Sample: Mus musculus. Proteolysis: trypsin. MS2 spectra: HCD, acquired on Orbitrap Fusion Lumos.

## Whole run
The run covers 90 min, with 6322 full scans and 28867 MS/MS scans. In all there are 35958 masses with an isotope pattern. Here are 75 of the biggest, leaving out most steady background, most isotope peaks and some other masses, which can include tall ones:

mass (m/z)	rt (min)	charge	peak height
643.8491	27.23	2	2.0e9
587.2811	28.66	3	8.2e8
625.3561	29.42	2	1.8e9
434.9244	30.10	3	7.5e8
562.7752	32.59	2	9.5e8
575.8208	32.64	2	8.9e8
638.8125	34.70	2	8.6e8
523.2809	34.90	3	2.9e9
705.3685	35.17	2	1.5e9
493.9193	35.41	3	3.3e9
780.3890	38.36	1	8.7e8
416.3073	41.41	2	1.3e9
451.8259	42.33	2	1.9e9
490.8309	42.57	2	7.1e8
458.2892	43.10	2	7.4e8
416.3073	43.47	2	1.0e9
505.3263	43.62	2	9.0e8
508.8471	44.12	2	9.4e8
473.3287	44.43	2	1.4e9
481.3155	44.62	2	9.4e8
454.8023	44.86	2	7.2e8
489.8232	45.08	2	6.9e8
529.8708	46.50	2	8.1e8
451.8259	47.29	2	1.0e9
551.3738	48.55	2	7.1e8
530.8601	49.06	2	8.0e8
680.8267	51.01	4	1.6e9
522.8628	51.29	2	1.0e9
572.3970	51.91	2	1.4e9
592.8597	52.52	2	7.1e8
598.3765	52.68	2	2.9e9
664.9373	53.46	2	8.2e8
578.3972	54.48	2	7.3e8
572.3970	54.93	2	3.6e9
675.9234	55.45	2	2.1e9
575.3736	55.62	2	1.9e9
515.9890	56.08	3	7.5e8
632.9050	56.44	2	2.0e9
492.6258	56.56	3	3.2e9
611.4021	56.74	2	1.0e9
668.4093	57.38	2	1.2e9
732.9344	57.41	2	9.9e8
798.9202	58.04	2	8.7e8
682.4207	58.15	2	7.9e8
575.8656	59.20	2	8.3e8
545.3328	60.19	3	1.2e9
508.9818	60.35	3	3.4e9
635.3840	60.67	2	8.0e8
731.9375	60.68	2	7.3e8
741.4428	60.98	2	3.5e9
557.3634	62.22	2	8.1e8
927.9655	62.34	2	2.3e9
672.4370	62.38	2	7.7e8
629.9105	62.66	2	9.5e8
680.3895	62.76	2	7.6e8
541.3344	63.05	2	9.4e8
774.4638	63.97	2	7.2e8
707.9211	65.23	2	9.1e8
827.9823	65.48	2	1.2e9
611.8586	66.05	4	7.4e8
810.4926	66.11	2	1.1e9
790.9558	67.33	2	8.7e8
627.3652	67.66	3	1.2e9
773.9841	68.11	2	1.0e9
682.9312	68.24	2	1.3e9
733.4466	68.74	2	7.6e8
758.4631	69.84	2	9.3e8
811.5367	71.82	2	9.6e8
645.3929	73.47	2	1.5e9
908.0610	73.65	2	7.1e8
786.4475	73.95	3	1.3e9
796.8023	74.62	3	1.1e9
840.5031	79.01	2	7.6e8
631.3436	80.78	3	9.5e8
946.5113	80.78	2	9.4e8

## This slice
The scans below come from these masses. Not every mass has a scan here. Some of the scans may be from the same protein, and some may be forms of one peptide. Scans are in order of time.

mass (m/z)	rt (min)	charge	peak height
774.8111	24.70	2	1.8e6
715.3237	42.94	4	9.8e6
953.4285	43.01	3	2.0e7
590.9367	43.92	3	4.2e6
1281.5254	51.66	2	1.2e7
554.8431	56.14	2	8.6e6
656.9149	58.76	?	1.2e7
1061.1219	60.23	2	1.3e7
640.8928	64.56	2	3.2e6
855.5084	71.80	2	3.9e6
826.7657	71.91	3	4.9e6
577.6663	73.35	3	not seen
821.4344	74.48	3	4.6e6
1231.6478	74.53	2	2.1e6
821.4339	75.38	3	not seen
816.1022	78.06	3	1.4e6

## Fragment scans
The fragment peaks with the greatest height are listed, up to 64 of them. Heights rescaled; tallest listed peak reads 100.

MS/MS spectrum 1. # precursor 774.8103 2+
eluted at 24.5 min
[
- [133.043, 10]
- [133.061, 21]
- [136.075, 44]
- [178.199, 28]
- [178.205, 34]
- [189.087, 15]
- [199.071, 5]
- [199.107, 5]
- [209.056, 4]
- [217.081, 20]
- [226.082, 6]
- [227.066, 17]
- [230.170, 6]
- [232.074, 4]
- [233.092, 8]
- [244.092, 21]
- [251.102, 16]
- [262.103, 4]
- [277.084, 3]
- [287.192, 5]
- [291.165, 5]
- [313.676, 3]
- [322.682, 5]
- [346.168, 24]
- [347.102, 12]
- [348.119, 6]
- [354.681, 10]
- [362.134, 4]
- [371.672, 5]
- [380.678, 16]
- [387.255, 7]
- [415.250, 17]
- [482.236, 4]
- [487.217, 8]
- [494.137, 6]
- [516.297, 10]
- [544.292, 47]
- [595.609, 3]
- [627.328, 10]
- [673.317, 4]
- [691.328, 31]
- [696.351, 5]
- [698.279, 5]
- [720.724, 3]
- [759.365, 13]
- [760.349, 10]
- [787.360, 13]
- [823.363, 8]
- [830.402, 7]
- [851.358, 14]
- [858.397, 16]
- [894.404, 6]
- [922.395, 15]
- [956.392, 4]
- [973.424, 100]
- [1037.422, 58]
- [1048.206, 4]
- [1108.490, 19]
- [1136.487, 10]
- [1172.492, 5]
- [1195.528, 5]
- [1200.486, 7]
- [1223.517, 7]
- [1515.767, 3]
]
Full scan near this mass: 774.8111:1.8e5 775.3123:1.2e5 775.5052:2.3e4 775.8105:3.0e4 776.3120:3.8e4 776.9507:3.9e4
Proposed sequence: (+229.16)-GQEM(+15.99)C(+57.02)ADYSEN
Certainty: secure
From: Vitamin D-binding protein (Gc, P21614)
What each peak is:
133.04	imm C(cam)
133.06	y1
136.08	imm Y
230.17	intact tag
244.09	y2-18
262.10	y2
287.19	b1
347.10	int. C(+57.02)AD
387.26	a2
415.25	b2
494.14	int. M(+15.99)C(+57.02)AD
516.30	a3
544.29	b3
627.33	b4-64
673.32	b4-18
691.33	b4
787.36	b5-64
823.36	a5
851.36	b5
858.40	b6-64
894.40	a6
922.40	b6
973.42	b7-64
1037.42	b7
1136.49	b8-64
1172.49	a8
1200.49	b8
1223.52	b9-64

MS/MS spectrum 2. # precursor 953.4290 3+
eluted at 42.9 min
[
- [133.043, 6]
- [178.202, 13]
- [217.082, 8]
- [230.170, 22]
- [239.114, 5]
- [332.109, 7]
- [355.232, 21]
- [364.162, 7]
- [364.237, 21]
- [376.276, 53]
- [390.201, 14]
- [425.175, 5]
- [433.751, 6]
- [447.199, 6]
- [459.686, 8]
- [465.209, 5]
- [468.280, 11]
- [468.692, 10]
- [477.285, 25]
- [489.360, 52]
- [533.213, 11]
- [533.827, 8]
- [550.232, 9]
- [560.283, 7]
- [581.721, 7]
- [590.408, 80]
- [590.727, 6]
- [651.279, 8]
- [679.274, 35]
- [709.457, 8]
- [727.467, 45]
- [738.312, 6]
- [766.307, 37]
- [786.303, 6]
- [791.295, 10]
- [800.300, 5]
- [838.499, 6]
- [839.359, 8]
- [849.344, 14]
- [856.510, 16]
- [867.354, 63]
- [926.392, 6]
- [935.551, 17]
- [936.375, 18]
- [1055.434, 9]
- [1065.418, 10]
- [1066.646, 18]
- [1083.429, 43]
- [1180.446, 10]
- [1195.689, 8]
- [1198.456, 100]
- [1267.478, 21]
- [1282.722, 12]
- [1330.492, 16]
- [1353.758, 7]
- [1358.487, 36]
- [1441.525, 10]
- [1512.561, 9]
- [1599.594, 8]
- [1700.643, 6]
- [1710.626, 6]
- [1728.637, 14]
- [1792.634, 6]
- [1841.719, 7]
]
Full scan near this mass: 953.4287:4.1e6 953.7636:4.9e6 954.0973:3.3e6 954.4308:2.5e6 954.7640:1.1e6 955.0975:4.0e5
Proposed sequence: (+229.16)-C(+57.02)C(+57.02)ESTSEDC(+57.02)M(+15.99)ASELPEHTIK(+229.16)
Certainty: secure
From: Vitamin D-binding protein (Gc, P21614)
What each peak is:
133.04	imm C(cam)
217.08	int. ES
230.17	intact tag
239.11	int. HT
332.11	int. SED
355.23	y4-18^2+
364.16	int. PEH
364.24	y4^2+
376.28	y1
390.20	b1
465.21	int. PEHT
468.28	y6-18^2+
477.29	y6^2+
489.36	y2
533.83	y7^2+
550.23	b2
590.41	y3
651.28	a3
679.27	b3
709.46	y4-18
727.47	y4
738.31	a4
766.31	b4
838.50	y5-18
839.36	a5
849.34	b5-18
856.51	y5
867.35	b5
935.55	y6-18
936.38	b6-18
1055.43	a7
1065.42	b7-18
1066.65	y7
1083.43	b7
1180.45	b8-18
1195.69	y8
1198.46	b8
1282.72	y9
1330.49	a9
1353.76	y10
1358.49	b9
1441.53	b10-64
1512.56	b11-64
1599.59	b12-64
1728.64	b13-64
1792.63	b13
1841.72	b14-64

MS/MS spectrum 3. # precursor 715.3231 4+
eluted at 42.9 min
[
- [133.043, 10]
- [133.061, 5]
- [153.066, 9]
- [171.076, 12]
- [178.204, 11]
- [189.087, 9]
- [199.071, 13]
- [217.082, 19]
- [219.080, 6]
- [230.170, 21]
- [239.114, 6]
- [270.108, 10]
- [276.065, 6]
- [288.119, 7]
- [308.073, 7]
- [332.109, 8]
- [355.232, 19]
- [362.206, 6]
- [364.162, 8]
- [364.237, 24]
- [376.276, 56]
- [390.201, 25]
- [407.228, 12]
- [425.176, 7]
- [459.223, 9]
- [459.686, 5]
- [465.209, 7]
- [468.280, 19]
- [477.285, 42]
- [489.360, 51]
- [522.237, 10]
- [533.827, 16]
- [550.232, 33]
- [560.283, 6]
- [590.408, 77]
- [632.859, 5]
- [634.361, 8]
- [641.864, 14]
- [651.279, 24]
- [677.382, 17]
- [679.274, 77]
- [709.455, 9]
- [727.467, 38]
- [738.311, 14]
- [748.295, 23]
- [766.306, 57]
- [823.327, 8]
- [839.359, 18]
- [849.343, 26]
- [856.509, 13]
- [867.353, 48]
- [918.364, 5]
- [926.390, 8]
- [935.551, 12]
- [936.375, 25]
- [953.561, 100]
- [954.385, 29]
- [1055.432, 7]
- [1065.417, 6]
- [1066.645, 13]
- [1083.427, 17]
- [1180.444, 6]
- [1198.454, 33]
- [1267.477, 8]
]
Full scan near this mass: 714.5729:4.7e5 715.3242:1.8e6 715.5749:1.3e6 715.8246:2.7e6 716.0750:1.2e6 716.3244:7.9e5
Same neutral mass as scan 2, in a different charge state and at about the same time. Recurring here: that scan's y2, y3, y4, y4^2+, y5, y6^2+, y7 and y7^2+.
Proposed sequence: (+229.16)-C(+57.02)C(+57.02)ESTSEDC(+57.02)M(+15.99)ASELPEHTIK(+229.16)
Certainty: secure
From: Vitamin D-binding protein (Gc, P21614)
What each peak is:
133.04	imm C(cam)
171.08	int. ST-18
189.09	int. ST
199.07	int. ES-18
217.08	int. ES
219.08	int. M(+15.99)A
230.17	intact tag
239.11	int. HT
270.11	int. ASE-18
276.07	int. DC(+57.02)
288.12	int. ASE
308.07	int. C(+57.02)M(+15.99)
332.11	int. SED
355.23	y4-18^2+
362.21	a1
364.16	int. PEH
364.24	y4^2+
376.28	y1
390.20	b1
465.21	int. PEHT
468.28	y6-18^2+
477.29	y6^2+
489.36	y2
522.24	a2
533.83	y7^2+
550.23	b2
590.41	y3
632.86	y9-18^2+
641.86	y9^2+
651.28	a3
677.38	y10^2+
679.27	b3
709.46	y4-18
727.47	y4
738.31	a4
748.30	b4-18
766.31	b4
839.36	a5
849.34	b5-18
856.51	y5
867.35	b5
926.39	a6
935.55	y6-18
936.38	b6-18
953.56	y6
954.39	b6
1055.43	a7
1065.42	b7-18
1066.65	y7
1083.43	b7
1180.44	b8-18
1198.45	b8

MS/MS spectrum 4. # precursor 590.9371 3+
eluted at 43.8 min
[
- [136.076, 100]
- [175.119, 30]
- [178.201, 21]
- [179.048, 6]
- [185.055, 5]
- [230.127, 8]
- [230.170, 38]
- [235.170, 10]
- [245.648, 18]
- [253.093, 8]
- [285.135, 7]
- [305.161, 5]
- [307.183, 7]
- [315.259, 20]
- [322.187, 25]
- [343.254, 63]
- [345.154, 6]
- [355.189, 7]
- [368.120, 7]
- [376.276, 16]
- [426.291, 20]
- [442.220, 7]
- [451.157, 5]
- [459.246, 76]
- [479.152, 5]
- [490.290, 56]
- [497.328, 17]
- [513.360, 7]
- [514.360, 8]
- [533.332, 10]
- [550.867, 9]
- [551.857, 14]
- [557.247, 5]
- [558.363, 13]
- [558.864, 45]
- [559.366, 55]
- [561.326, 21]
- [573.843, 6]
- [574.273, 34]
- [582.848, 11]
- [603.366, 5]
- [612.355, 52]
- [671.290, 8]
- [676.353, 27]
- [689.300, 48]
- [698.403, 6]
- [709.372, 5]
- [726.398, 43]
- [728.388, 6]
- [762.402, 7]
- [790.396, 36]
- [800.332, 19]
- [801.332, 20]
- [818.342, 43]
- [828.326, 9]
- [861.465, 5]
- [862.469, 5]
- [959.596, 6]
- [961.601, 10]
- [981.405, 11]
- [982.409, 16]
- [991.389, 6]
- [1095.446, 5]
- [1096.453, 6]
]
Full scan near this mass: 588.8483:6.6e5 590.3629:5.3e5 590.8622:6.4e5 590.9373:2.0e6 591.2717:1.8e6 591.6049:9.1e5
Proposed sequence: (+229.16)-LM(+15.99)ADNYEDDHFR
Certainty: secure
From: ELKS/Rab6-interacting/CAST family member 1 (Erc1, Q99MI1)
What each peak is:
136.08	imm Y
175.12	y1
230.13	y3^2+
230.17	intact tag
253.09	int. DH
285.14	int. HF
305.16	y2-17
315.26	a1
322.19	y2
343.25	b1
345.15	y5^2+
368.12	int. DDH
426.29	b2-64
442.22	y3-17
459.25	y3
490.29	b2
497.33	b3-64
533.33	a3
557.25	y4-17
561.33	b3
574.27	y4
612.36	b4-64
671.29	y5-18
676.35	b4
689.30	y5
726.40	b5-64
762.40	a5
790.40	b5
800.33	y6-18
818.34	y6
981.41	y7
1095.45	y8
1096.45	y8 iso1

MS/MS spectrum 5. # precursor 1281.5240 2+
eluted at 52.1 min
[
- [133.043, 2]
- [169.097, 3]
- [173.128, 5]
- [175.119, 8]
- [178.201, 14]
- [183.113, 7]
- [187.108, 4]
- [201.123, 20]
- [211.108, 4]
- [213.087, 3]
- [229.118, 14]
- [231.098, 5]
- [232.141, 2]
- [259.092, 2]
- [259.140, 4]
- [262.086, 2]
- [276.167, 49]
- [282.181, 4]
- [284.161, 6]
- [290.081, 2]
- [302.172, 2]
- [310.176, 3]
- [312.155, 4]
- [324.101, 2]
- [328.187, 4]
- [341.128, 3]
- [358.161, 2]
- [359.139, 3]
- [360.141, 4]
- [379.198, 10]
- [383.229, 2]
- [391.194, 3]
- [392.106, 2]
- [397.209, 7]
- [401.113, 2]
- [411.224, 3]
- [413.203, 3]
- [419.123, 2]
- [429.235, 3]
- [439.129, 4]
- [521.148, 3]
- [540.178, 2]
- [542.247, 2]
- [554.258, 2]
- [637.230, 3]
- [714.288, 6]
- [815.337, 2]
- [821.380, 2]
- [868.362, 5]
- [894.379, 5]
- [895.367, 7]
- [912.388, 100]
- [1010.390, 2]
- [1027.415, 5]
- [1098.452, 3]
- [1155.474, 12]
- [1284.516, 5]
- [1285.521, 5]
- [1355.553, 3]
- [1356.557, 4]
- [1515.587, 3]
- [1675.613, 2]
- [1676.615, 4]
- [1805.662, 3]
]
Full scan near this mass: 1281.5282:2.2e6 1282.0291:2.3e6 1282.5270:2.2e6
Proposed sequence: EVVSLTEEC(+57.02)C(+57.02)AEGADPTC(+57.02)YDTR
Certainty: secure
From: Vitamin D-binding protein (Gc, P21614)
What each peak is:
133.04	imm C(cam)
169.10	int. VS-18
175.12	y1
187.11	int. VS
201.12	a2
211.11	b2-18
213.09	int. DP
229.12	b2
231.10	int. TE
259.09	int. EE
259.14	y2-17
262.09	int. TC(+57.02)
276.17	y2
284.16	int. SLT-18
290.08	int. EC(+57.02)
302.17	int. SLT
310.18	b3-18
324.10	int. C(+57.02)Y
328.19	b3
341.13	int. PTC(+57.02)-18
359.14	int. PTC(+57.02)
360.14	int. TEE
391.19	y3
392.11	int. C(+57.02)C(+57.02)A
397.21	b4-18
401.11	int. EEC(+57.02)-18
419.12	int. EEC(+57.02)
439.13	int. C(+57.02)YD
521.15	int. EC(+57.02)C(+57.02)A
540.18	int. TC(+57.02)YD
554.26	y4
637.23	int. PTC(+57.02)YD
714.29	y5
815.34	y6
894.38	y7-18
895.37	y7-17
912.39	y7
1010.39	y8-17
1027.42	y8
1098.45	y9
1155.47	y10
1284.52	y11
1285.52	y11 iso1
1355.55	y12
1356.56	y12 iso1
1515.59	y13
1675.61	y14
1676.62	y14 iso1

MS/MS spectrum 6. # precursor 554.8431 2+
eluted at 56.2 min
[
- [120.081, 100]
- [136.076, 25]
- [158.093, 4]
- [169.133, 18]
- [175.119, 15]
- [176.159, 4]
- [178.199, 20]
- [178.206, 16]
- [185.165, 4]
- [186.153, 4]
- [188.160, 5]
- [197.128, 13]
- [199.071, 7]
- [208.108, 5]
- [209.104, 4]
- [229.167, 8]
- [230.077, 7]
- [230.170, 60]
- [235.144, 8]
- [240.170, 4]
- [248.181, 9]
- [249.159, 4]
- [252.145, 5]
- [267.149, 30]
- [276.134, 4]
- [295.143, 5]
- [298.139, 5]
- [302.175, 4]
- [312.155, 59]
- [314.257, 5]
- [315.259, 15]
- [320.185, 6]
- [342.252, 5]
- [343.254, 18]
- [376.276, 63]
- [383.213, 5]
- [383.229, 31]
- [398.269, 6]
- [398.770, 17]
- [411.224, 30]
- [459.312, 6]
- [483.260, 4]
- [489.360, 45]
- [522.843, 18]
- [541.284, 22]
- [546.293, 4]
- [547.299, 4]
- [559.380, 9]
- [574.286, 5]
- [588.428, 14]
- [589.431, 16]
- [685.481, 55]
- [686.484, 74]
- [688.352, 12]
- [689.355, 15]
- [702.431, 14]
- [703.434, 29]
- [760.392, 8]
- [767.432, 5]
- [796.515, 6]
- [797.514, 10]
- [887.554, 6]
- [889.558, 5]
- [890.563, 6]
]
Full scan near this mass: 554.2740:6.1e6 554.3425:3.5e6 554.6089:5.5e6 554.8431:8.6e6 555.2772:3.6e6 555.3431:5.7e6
Proposed sequence: no peptide assigned

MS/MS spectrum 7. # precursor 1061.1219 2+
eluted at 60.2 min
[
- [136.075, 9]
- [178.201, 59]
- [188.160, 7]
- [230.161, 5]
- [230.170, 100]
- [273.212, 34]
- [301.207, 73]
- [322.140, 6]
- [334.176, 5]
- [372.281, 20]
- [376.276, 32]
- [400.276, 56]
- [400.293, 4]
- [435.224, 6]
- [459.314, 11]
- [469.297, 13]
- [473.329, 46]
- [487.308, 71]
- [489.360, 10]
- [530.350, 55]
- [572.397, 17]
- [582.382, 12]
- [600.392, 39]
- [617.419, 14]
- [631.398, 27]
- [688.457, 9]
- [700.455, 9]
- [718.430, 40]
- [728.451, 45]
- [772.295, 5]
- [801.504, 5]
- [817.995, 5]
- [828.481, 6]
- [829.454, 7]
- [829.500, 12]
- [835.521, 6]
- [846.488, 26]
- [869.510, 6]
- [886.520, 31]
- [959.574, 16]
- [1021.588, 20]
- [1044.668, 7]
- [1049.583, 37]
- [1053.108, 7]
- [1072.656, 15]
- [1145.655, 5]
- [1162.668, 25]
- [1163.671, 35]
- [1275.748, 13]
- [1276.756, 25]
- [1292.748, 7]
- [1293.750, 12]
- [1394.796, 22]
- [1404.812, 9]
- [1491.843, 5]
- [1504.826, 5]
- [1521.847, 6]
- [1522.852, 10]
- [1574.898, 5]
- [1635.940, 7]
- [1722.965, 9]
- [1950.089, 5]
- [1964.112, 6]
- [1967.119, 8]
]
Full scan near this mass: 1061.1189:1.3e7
Proposed sequence: (+229.16)-AVSIQTGYLIQSTGPK(+229.16)
Certainty: secure
From: START domain-containing protein 10 (Stard10, Q9JMD3)
What each peak is:
136.08	imm Y
230.17	intact tag
273.21	a1
301.21	b1
322.14	int. TGY
334.18	int. GYL
372.28	a2
376.28	y1
400.28	b2
435.22	int. TGYL
459.31	a3
469.30	b3-18
473.33	y2
487.31	b3
530.35	y3
572.40	a4
582.38	b4-18
600.39	b4
631.40	y4
700.46	a5
718.43	y5
728.45	b5
801.50	a6
828.48	y6-18
829.45	y6-17
829.50	b6
846.49	y6
886.52	b7
959.57	y7
1021.59	a8
1049.58	b8
1072.66	y8
1162.67	b9
1163.67	b9 iso1
1275.75	b10
1292.75	y10
1504.83	y12-17
1521.85	y12
1522.85	y12 iso1

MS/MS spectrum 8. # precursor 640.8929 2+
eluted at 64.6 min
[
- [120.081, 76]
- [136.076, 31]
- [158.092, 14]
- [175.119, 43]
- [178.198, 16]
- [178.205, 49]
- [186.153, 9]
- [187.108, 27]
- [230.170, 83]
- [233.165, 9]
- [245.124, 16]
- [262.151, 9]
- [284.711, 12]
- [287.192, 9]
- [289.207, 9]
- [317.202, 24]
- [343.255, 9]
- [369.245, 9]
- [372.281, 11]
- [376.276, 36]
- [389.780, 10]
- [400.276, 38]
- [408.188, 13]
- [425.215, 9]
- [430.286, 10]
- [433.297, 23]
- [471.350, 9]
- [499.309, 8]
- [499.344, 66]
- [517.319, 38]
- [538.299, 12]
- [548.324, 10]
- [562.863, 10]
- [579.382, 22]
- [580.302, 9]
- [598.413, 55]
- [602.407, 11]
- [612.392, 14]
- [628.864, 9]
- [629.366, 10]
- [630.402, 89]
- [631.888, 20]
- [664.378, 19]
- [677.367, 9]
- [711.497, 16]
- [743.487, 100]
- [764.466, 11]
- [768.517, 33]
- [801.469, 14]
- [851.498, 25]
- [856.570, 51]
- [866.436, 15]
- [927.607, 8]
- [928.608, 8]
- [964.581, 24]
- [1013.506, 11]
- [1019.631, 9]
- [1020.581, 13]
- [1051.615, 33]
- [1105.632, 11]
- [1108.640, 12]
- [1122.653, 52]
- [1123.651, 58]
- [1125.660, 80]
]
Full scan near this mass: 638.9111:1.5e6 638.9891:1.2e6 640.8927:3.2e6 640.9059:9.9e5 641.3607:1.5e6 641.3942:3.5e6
Proposed sequence: (+229.16)-SLSLILYSR
Certainty: secure
From: Vitamin D-binding protein (Gc, P21614)
What each peak is:
136.08	imm Y
158.09	y1-17
175.12	y1
230.17	intact tag
245.12	y2-17
262.15	y2
289.21	a1
317.20	b1
408.19	y3-17
425.22	y3
430.29	b2
499.31	b3-18
517.32	b3
538.30	y4
602.41	a4
612.39	b4-18
630.40	b4
631.89	p-18^2+
743.49	b5
764.47	y6
851.50	y7
856.57	b6
964.58	y8
1019.63	b7

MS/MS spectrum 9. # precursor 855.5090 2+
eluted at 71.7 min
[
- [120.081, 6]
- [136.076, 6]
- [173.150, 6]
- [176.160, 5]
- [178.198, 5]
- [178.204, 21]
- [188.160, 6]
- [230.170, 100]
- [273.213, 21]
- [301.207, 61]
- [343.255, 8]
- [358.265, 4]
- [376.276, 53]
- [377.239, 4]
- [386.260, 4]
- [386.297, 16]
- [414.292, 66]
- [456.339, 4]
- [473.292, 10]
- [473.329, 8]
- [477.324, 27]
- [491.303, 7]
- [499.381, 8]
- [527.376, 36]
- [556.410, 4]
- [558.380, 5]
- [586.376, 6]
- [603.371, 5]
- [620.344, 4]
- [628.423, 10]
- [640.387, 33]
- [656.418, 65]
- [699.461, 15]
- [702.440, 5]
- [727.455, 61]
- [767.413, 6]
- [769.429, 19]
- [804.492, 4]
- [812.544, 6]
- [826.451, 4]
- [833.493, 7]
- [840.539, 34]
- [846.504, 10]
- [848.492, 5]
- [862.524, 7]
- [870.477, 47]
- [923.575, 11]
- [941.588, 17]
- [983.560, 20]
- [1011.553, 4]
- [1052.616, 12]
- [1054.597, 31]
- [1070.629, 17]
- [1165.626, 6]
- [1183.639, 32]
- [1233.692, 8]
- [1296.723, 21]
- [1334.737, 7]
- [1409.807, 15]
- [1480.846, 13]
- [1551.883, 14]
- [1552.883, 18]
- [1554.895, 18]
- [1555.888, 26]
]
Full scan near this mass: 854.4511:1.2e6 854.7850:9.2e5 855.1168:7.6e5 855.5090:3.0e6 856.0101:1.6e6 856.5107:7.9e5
Proposed sequence: (+229.16)-ALIEAITEYTK(+229.16)
Certainty: secure
From: Diablo IAP-binding mitochondrial protein (Diablo, Q9JIQ3)
What each peak is:
136.08	imm Y
230.17	intact tag
273.21	a1
301.21	b1
358.27	y1-18
376.28	y1
386.30	a2
414.29	b2
477.32	y2
499.38	a3
527.38	b3
628.42	a4
640.39	y3
656.42	b4
699.46	a5
727.46	b5
769.43	y4
812.54	a6
840.54	b6
846.50	p-18^2+
870.48	y5
923.58	b7-18
941.59	b7
983.56	y6
1052.62	b8-18
1054.60	y7
1070.63	b8
1165.63	y8-18
1183.64	y8
1233.69	b9
1296.72	y9
1334.74	b10
1409.81	y10

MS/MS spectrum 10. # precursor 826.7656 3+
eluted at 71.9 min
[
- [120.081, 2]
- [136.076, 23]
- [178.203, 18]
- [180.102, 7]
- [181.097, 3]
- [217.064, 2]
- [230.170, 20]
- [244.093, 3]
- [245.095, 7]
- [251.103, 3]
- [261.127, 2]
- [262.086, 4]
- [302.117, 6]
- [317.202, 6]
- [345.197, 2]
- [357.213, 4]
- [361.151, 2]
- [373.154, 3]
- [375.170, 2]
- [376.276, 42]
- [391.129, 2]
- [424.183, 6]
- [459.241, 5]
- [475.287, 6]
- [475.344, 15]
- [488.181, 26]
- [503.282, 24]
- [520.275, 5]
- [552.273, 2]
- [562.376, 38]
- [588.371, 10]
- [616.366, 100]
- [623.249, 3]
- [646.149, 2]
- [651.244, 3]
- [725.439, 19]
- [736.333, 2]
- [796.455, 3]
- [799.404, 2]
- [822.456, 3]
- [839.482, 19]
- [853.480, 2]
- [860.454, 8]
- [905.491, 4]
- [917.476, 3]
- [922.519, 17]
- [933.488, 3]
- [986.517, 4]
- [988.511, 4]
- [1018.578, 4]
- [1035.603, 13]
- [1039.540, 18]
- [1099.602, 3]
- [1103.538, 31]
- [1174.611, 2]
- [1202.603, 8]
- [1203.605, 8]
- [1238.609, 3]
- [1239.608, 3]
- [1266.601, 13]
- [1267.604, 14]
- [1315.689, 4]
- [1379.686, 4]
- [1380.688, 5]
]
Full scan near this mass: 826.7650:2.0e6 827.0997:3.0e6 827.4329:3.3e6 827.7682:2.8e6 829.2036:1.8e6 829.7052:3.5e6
Proposed sequence: (+229.16)-SWLPM(+15.99)GADYIIM(+15.99)NYSVK(+229.16)
Certainty: secure
From: START domain-containing protein 10 (Stard10, Q9JMD3)
What each peak is:
136.08	imm Y
230.17	intact tag
244.09	int. GAD
245.10	int. PM(+15.99)
251.10	int. YS
261.13	int. IM(+15.99)
262.09	int. M(+15.99)N
302.12	int. PM(+15.99)G
317.20	b1
373.15	int. PM(+15.99)GA
375.17	int. IM(+15.99)N
376.28	y1
391.13	int. M(+15.99)GAD
475.29	a2
475.34	y2
488.18	int. PM(+15.99)GAD
503.28	b2
562.38	y3
588.37	a3
616.37	b3
651.24	int. PM(+15.99)GADY
725.44	y4
796.46	b5-64
822.46	y5-17
839.48	y5
853.48	b6-64
860.45	b5
917.48	b6
922.52	y6-64
986.52	y6
988.51	b7
1035.60	y7-64
1039.54	b8-64
1099.60	y7
1103.54	b8
1202.60	b9-64
1203.61	b9-64 iso1
1238.61	a9
1239.61	a9 iso1
1266.60	b9
1267.60	b9 iso1
1315.69	b10-64
1379.69	b10
1380.69	b10 iso1

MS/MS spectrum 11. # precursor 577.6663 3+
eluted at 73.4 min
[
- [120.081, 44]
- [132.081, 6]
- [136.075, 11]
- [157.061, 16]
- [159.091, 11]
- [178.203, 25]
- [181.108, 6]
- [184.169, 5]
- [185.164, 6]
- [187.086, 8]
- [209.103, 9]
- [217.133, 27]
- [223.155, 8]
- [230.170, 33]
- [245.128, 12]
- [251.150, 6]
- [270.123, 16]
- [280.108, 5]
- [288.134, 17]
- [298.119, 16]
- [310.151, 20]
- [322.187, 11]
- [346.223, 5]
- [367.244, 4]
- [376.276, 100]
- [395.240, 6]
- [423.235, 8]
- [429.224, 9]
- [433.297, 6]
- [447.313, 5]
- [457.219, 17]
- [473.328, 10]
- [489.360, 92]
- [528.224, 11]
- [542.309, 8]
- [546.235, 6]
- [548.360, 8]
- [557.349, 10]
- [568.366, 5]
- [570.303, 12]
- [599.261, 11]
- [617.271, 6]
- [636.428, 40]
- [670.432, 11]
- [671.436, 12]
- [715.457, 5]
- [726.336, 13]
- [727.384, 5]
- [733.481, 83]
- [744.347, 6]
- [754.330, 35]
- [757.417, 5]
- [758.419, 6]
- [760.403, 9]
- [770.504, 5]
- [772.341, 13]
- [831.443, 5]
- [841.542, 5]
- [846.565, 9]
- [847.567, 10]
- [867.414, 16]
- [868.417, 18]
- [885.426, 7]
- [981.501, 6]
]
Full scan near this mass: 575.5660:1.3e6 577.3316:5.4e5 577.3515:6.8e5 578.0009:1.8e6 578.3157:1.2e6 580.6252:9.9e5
Proposed sequence: EWFTAHIIPFLK(+229.16)
Certainty: secure
From: Palmitoyl-protein thioesterase 1 (Ppt1, O88531)
What each peak is:
120.08	imm F
159.09	imm W
181.11	int. AH-28
209.10	int. AH
217.13	int. PF-28
223.16	int. HI-28
230.17	intact tag
245.13	int. PF
251.15	int. HI
288.13	a2
298.12	b2-18
310.15	int. TAH
322.19	int. AHI
367.24	y4^2+
376.28	y1
423.24	int. TAHI
457.22	int. FTAH
489.36	y2
546.24	b4-18
617.27	b5-18
636.43	y3
733.48	y4
744.35	a6
754.33	b6-18
772.34	b6
846.57	y5
867.41	b7-18
885.43	b7

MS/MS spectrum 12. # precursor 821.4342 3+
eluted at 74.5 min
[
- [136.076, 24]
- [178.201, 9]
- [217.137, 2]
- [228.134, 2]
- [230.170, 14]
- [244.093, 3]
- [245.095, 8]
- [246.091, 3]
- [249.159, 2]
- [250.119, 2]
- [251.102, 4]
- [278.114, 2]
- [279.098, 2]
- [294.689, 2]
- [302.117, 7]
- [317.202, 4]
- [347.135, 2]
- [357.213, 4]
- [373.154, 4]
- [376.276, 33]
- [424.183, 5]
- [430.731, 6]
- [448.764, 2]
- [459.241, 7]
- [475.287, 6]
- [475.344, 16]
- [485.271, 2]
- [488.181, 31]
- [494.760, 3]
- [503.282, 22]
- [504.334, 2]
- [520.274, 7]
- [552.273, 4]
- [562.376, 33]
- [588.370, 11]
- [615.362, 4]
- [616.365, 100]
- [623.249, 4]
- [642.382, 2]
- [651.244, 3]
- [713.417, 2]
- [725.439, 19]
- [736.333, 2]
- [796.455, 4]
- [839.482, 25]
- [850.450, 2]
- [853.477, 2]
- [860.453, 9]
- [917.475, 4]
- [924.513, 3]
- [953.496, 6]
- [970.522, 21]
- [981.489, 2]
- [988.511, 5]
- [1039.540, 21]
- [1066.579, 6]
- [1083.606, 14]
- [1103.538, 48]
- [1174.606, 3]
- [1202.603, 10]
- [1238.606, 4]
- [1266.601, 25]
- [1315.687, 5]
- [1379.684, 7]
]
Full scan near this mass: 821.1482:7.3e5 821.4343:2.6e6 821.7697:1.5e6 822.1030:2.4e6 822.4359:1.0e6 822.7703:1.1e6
Compared with scan 10, the neutral mass is about 15.99 Da lighter. Recurring here: that scan's b8, b9, b10, y1, y2, y3, y4 and y5. Moved by the same mass: that scan's y6 to 970.52, y7 to 1083.61.
Proposed sequence: (+229.16)-SWLPM(+15.99)GADYIIMNYSVK(+229.16)
Certainty: secure
From: START domain-containing protein 10 (Stard10, Q9JMD3)
What each peak is:
136.08	imm Y
230.17	intact tag
244.09	int. GAD
245.10	int. PM(+15.99)
246.09	int. MN
250.12	int. NY-28
251.10	int. YS
278.11	int. NY
279.10	int. DY
302.12	int. PM(+15.99)G
317.20	b1
373.15	int. PM(+15.99)GA
376.28	y1
475.29	a2
475.34	y2
485.27	b2-18
488.18	int. PM(+15.99)GAD
503.28	b2
562.38	y3
588.37	a3
616.37	b3
651.24	int. PM(+15.99)GADY
713.42	b4
725.44	y4
796.46	b5-64
839.48	y5
853.48	b6-64
860.45	b5
917.48	b6
924.51	b7-64
953.50	y6-17
970.52	y6
988.51	b7
1039.54	b8-64
1066.58	y7-17
1083.61	y7
1103.54	b8
1202.60	b9-64
1238.61	a9
1266.60	b9
1315.69	b10-64
1379.68	b10

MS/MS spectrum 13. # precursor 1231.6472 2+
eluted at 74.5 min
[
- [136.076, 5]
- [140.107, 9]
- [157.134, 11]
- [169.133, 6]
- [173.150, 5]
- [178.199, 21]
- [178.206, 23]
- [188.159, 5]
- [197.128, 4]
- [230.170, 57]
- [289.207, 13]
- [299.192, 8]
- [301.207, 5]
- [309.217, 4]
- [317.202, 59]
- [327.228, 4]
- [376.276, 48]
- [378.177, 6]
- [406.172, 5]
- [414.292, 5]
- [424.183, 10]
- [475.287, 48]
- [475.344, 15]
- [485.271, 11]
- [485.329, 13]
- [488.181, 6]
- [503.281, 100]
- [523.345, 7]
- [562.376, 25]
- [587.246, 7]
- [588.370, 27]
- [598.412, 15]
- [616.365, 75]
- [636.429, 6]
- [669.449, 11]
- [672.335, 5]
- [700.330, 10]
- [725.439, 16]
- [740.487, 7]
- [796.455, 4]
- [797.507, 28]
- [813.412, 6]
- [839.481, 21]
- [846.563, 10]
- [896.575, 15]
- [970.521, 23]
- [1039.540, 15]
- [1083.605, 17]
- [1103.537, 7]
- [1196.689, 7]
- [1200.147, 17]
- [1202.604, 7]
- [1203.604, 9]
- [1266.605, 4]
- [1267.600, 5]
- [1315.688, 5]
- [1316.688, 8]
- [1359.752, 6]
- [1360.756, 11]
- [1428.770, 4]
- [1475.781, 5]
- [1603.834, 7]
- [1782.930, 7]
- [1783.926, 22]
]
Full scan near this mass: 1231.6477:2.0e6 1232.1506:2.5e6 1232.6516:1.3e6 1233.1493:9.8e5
The same neutral mass as scan 12, in a different charge state and at about the same time. Shared peaks include that scan's b9, y1, y2, y3, y4, y5, y6 and y7.
Proposed sequence: (+229.16)-SWLPM(+15.99)GADYIIMNYSVK(+229.16)
Certainty: secure
From: START domain-containing protein 10 (Stard10, Q9JMD3)
What each peak is:
136.08	imm Y
230.17	intact tag
289.21	a1
317.20	b1
376.28	y1
475.29	a2
475.34	y2
485.27	b2-18
488.18	int. PM(+15.99)GAD
503.28	b2
562.38	y3
588.37	a3
616.37	b3
725.44	y4
796.46	b5-64
839.48	y5
970.52	y6
1039.54	b8-64
1083.61	y7
1103.54	b8
1196.69	y8
1202.60	b9-64
1203.60	b9-64 iso1
1266.61	b9
1267.60	b9 iso1
1315.69	b10-64
1359.75	y9
1428.77	b11-64
1782.93	y14-64

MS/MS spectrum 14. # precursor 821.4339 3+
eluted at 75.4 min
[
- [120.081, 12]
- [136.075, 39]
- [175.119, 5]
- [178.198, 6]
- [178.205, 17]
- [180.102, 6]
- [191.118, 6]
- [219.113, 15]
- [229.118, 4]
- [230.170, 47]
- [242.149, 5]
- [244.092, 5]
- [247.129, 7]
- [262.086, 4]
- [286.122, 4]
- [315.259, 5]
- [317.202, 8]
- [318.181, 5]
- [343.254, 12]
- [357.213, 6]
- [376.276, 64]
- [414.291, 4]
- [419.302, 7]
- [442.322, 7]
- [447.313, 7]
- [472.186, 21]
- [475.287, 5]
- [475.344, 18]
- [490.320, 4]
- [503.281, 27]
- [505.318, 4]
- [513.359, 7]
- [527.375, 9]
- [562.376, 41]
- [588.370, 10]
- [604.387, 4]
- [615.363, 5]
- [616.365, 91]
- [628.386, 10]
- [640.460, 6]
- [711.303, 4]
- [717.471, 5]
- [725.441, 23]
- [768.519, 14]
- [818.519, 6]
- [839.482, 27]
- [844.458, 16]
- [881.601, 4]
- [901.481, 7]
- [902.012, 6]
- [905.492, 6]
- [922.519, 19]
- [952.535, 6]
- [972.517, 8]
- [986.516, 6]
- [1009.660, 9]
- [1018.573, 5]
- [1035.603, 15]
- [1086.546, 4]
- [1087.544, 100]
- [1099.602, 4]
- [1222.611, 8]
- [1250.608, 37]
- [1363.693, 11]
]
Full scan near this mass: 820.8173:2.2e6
The same neutral mass as scan 13, in a different charge state. A modification may sit on another residue here, which would move the fragments between the two sites. Recurring here: scan 13's b1, b2, b3, y1, y2, y3, y4 and y5.
Proposed sequence: (+229.16)-SWLPMGADYIIM(+15.99)NYSVK(+229.16)
Certainty: secure
From: START domain-containing protein 10 (Stard10, Q9JMD3)
What each peak is:
136.08	imm Y
230.17	intact tag
244.09	int. GAD
262.09	int. M(+15.99)N
286.12	int. PMG
317.20	b1
376.28	y1
472.19	int. PMGAD
475.29	a2
475.34	y2
503.28	b2
562.38	y3
588.37	a3
616.37	b3
725.44	y4
839.48	y5
844.46	b5
901.48	b6
922.52	y6-64
972.52	b7
986.52	y6
1035.60	y7-64
1087.54	b8
1099.60	y7
1222.61	a9
1250.61	b9
1363.69	b10

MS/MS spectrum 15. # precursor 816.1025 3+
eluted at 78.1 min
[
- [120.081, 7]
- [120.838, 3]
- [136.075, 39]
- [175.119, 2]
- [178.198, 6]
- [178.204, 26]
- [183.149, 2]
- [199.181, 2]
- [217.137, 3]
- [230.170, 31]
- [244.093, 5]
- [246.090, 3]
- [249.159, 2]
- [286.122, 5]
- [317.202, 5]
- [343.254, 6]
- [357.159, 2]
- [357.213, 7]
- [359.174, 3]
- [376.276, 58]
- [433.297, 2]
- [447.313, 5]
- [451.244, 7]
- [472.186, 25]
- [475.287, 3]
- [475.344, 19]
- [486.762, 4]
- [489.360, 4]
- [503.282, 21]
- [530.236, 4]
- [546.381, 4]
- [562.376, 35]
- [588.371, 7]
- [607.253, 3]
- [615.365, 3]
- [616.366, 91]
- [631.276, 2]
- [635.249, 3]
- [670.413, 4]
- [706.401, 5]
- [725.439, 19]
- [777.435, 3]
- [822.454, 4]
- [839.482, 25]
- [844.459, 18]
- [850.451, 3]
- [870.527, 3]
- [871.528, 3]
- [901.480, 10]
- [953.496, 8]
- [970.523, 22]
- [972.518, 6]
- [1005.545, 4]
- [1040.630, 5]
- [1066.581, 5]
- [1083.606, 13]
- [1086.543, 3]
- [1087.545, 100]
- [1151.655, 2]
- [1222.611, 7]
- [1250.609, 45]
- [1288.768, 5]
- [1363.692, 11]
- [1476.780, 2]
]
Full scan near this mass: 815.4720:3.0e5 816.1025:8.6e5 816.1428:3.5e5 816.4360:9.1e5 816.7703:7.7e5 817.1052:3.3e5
Relative to scan 13, the neutral mass is about 15.99 Da lighter. Recurring here: that scan's b3, y1, y2, y3, y4, y5, y6 and y7. Moved by the same mass: scan 13's b8 to 1087.55, b9 to 1250.61.
Proposed sequence: (+229.16)-SWLPMGADYIIMNYSVK(+229.16)
Certainty: secure
From: START domain-containing protein 10 (Stard10, Q9JMD3)
What each peak is:
136.08	imm Y
230.17	intact tag
244.09	int. GAD
246.09	int. MN
286.12	int. PMG
317.20	b1
357.16	int. PMGA
359.17	int. IMN
376.28	y1
472.19	int. PMGAD
475.29	a2
475.34	y2
503.28	b2
562.38	y3
588.37	a3
616.37	b3
635.25	int. PMGADY
725.44	y4
822.45	y5-17
839.48	y5
844.46	b5
901.48	b6
953.50	y6-17
970.52	y6
972.52	b7
1066.58	y7-17
1083.61	y7
1087.55	b8
1222.61	a9
1250.61	b9
1363.69	b10
1476.78	b11

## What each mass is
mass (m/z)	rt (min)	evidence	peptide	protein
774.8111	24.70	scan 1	(+229.16)-GQEM(+15.99)C(+57.02)ADYSEN	Gc
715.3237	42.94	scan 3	(+229.16)-C(+57.02)C(+57.02)ESTSEDC(+57.02)M(+15.99)ASELPEHTIK(+229.16)	Gc
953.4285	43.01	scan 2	(+229.16)-C(+57.02)C(+57.02)ESTSEDC(+57.02)M(+15.99)ASELPEHTIK(+229.16)	Gc
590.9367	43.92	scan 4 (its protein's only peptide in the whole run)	(+229.16)-LM(+15.99)ADNYEDDHFR	Erc1 (rests on one peptide)
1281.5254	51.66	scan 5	EVVSLTEEC(+57.02)C(+57.02)AEGADPTC(+57.02)YDTR	Gc
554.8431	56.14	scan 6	no label	-
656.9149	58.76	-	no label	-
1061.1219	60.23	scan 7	(+229.16)-AVSIQTGYLIQSTGPK(+229.16)	Stard10
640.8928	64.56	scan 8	(+229.16)-SLSLILYSR	Gc
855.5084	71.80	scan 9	(+229.16)-ALIEAITEYTK(+229.16)	Diablo
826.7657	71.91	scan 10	(+229.16)-SWLPM(+15.99)GADYIIM(+15.99)NYSVK(+229.16)	Stard10
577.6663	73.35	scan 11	EWFTAHIIPFLK(+229.16)	Ppt1
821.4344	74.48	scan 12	(+229.16)-SWLPM(+15.99)GADYIIMNYSVK(+229.16)	Stard10
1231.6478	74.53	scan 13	(+229.16)-SWLPM(+15.99)GADYIIMNYSVK(+229.16)	Stard10
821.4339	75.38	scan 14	(+229.16)-SWLPMGADYIIM(+15.99)NYSVK(+229.16)	Stard10
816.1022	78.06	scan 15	(+229.16)-SWLPMGADYIIMNYSVK(+229.16)	Stard10

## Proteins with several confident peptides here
- Scans 1, 2, 3, 5 and 8: 4 peptides of Vitamin D-binding protein (Gc, P21614). These scans cover residues 42-50, 66-87, 265-284 and 403-413 of its 476 residues.
- Scans 7, 10, 12, 13, 14 and 15: 2 peptides of START domain-containing protein 10 (Stard10, Q9JMD3). These scans cover residues 135-151 and 164-179 of its 291 residues.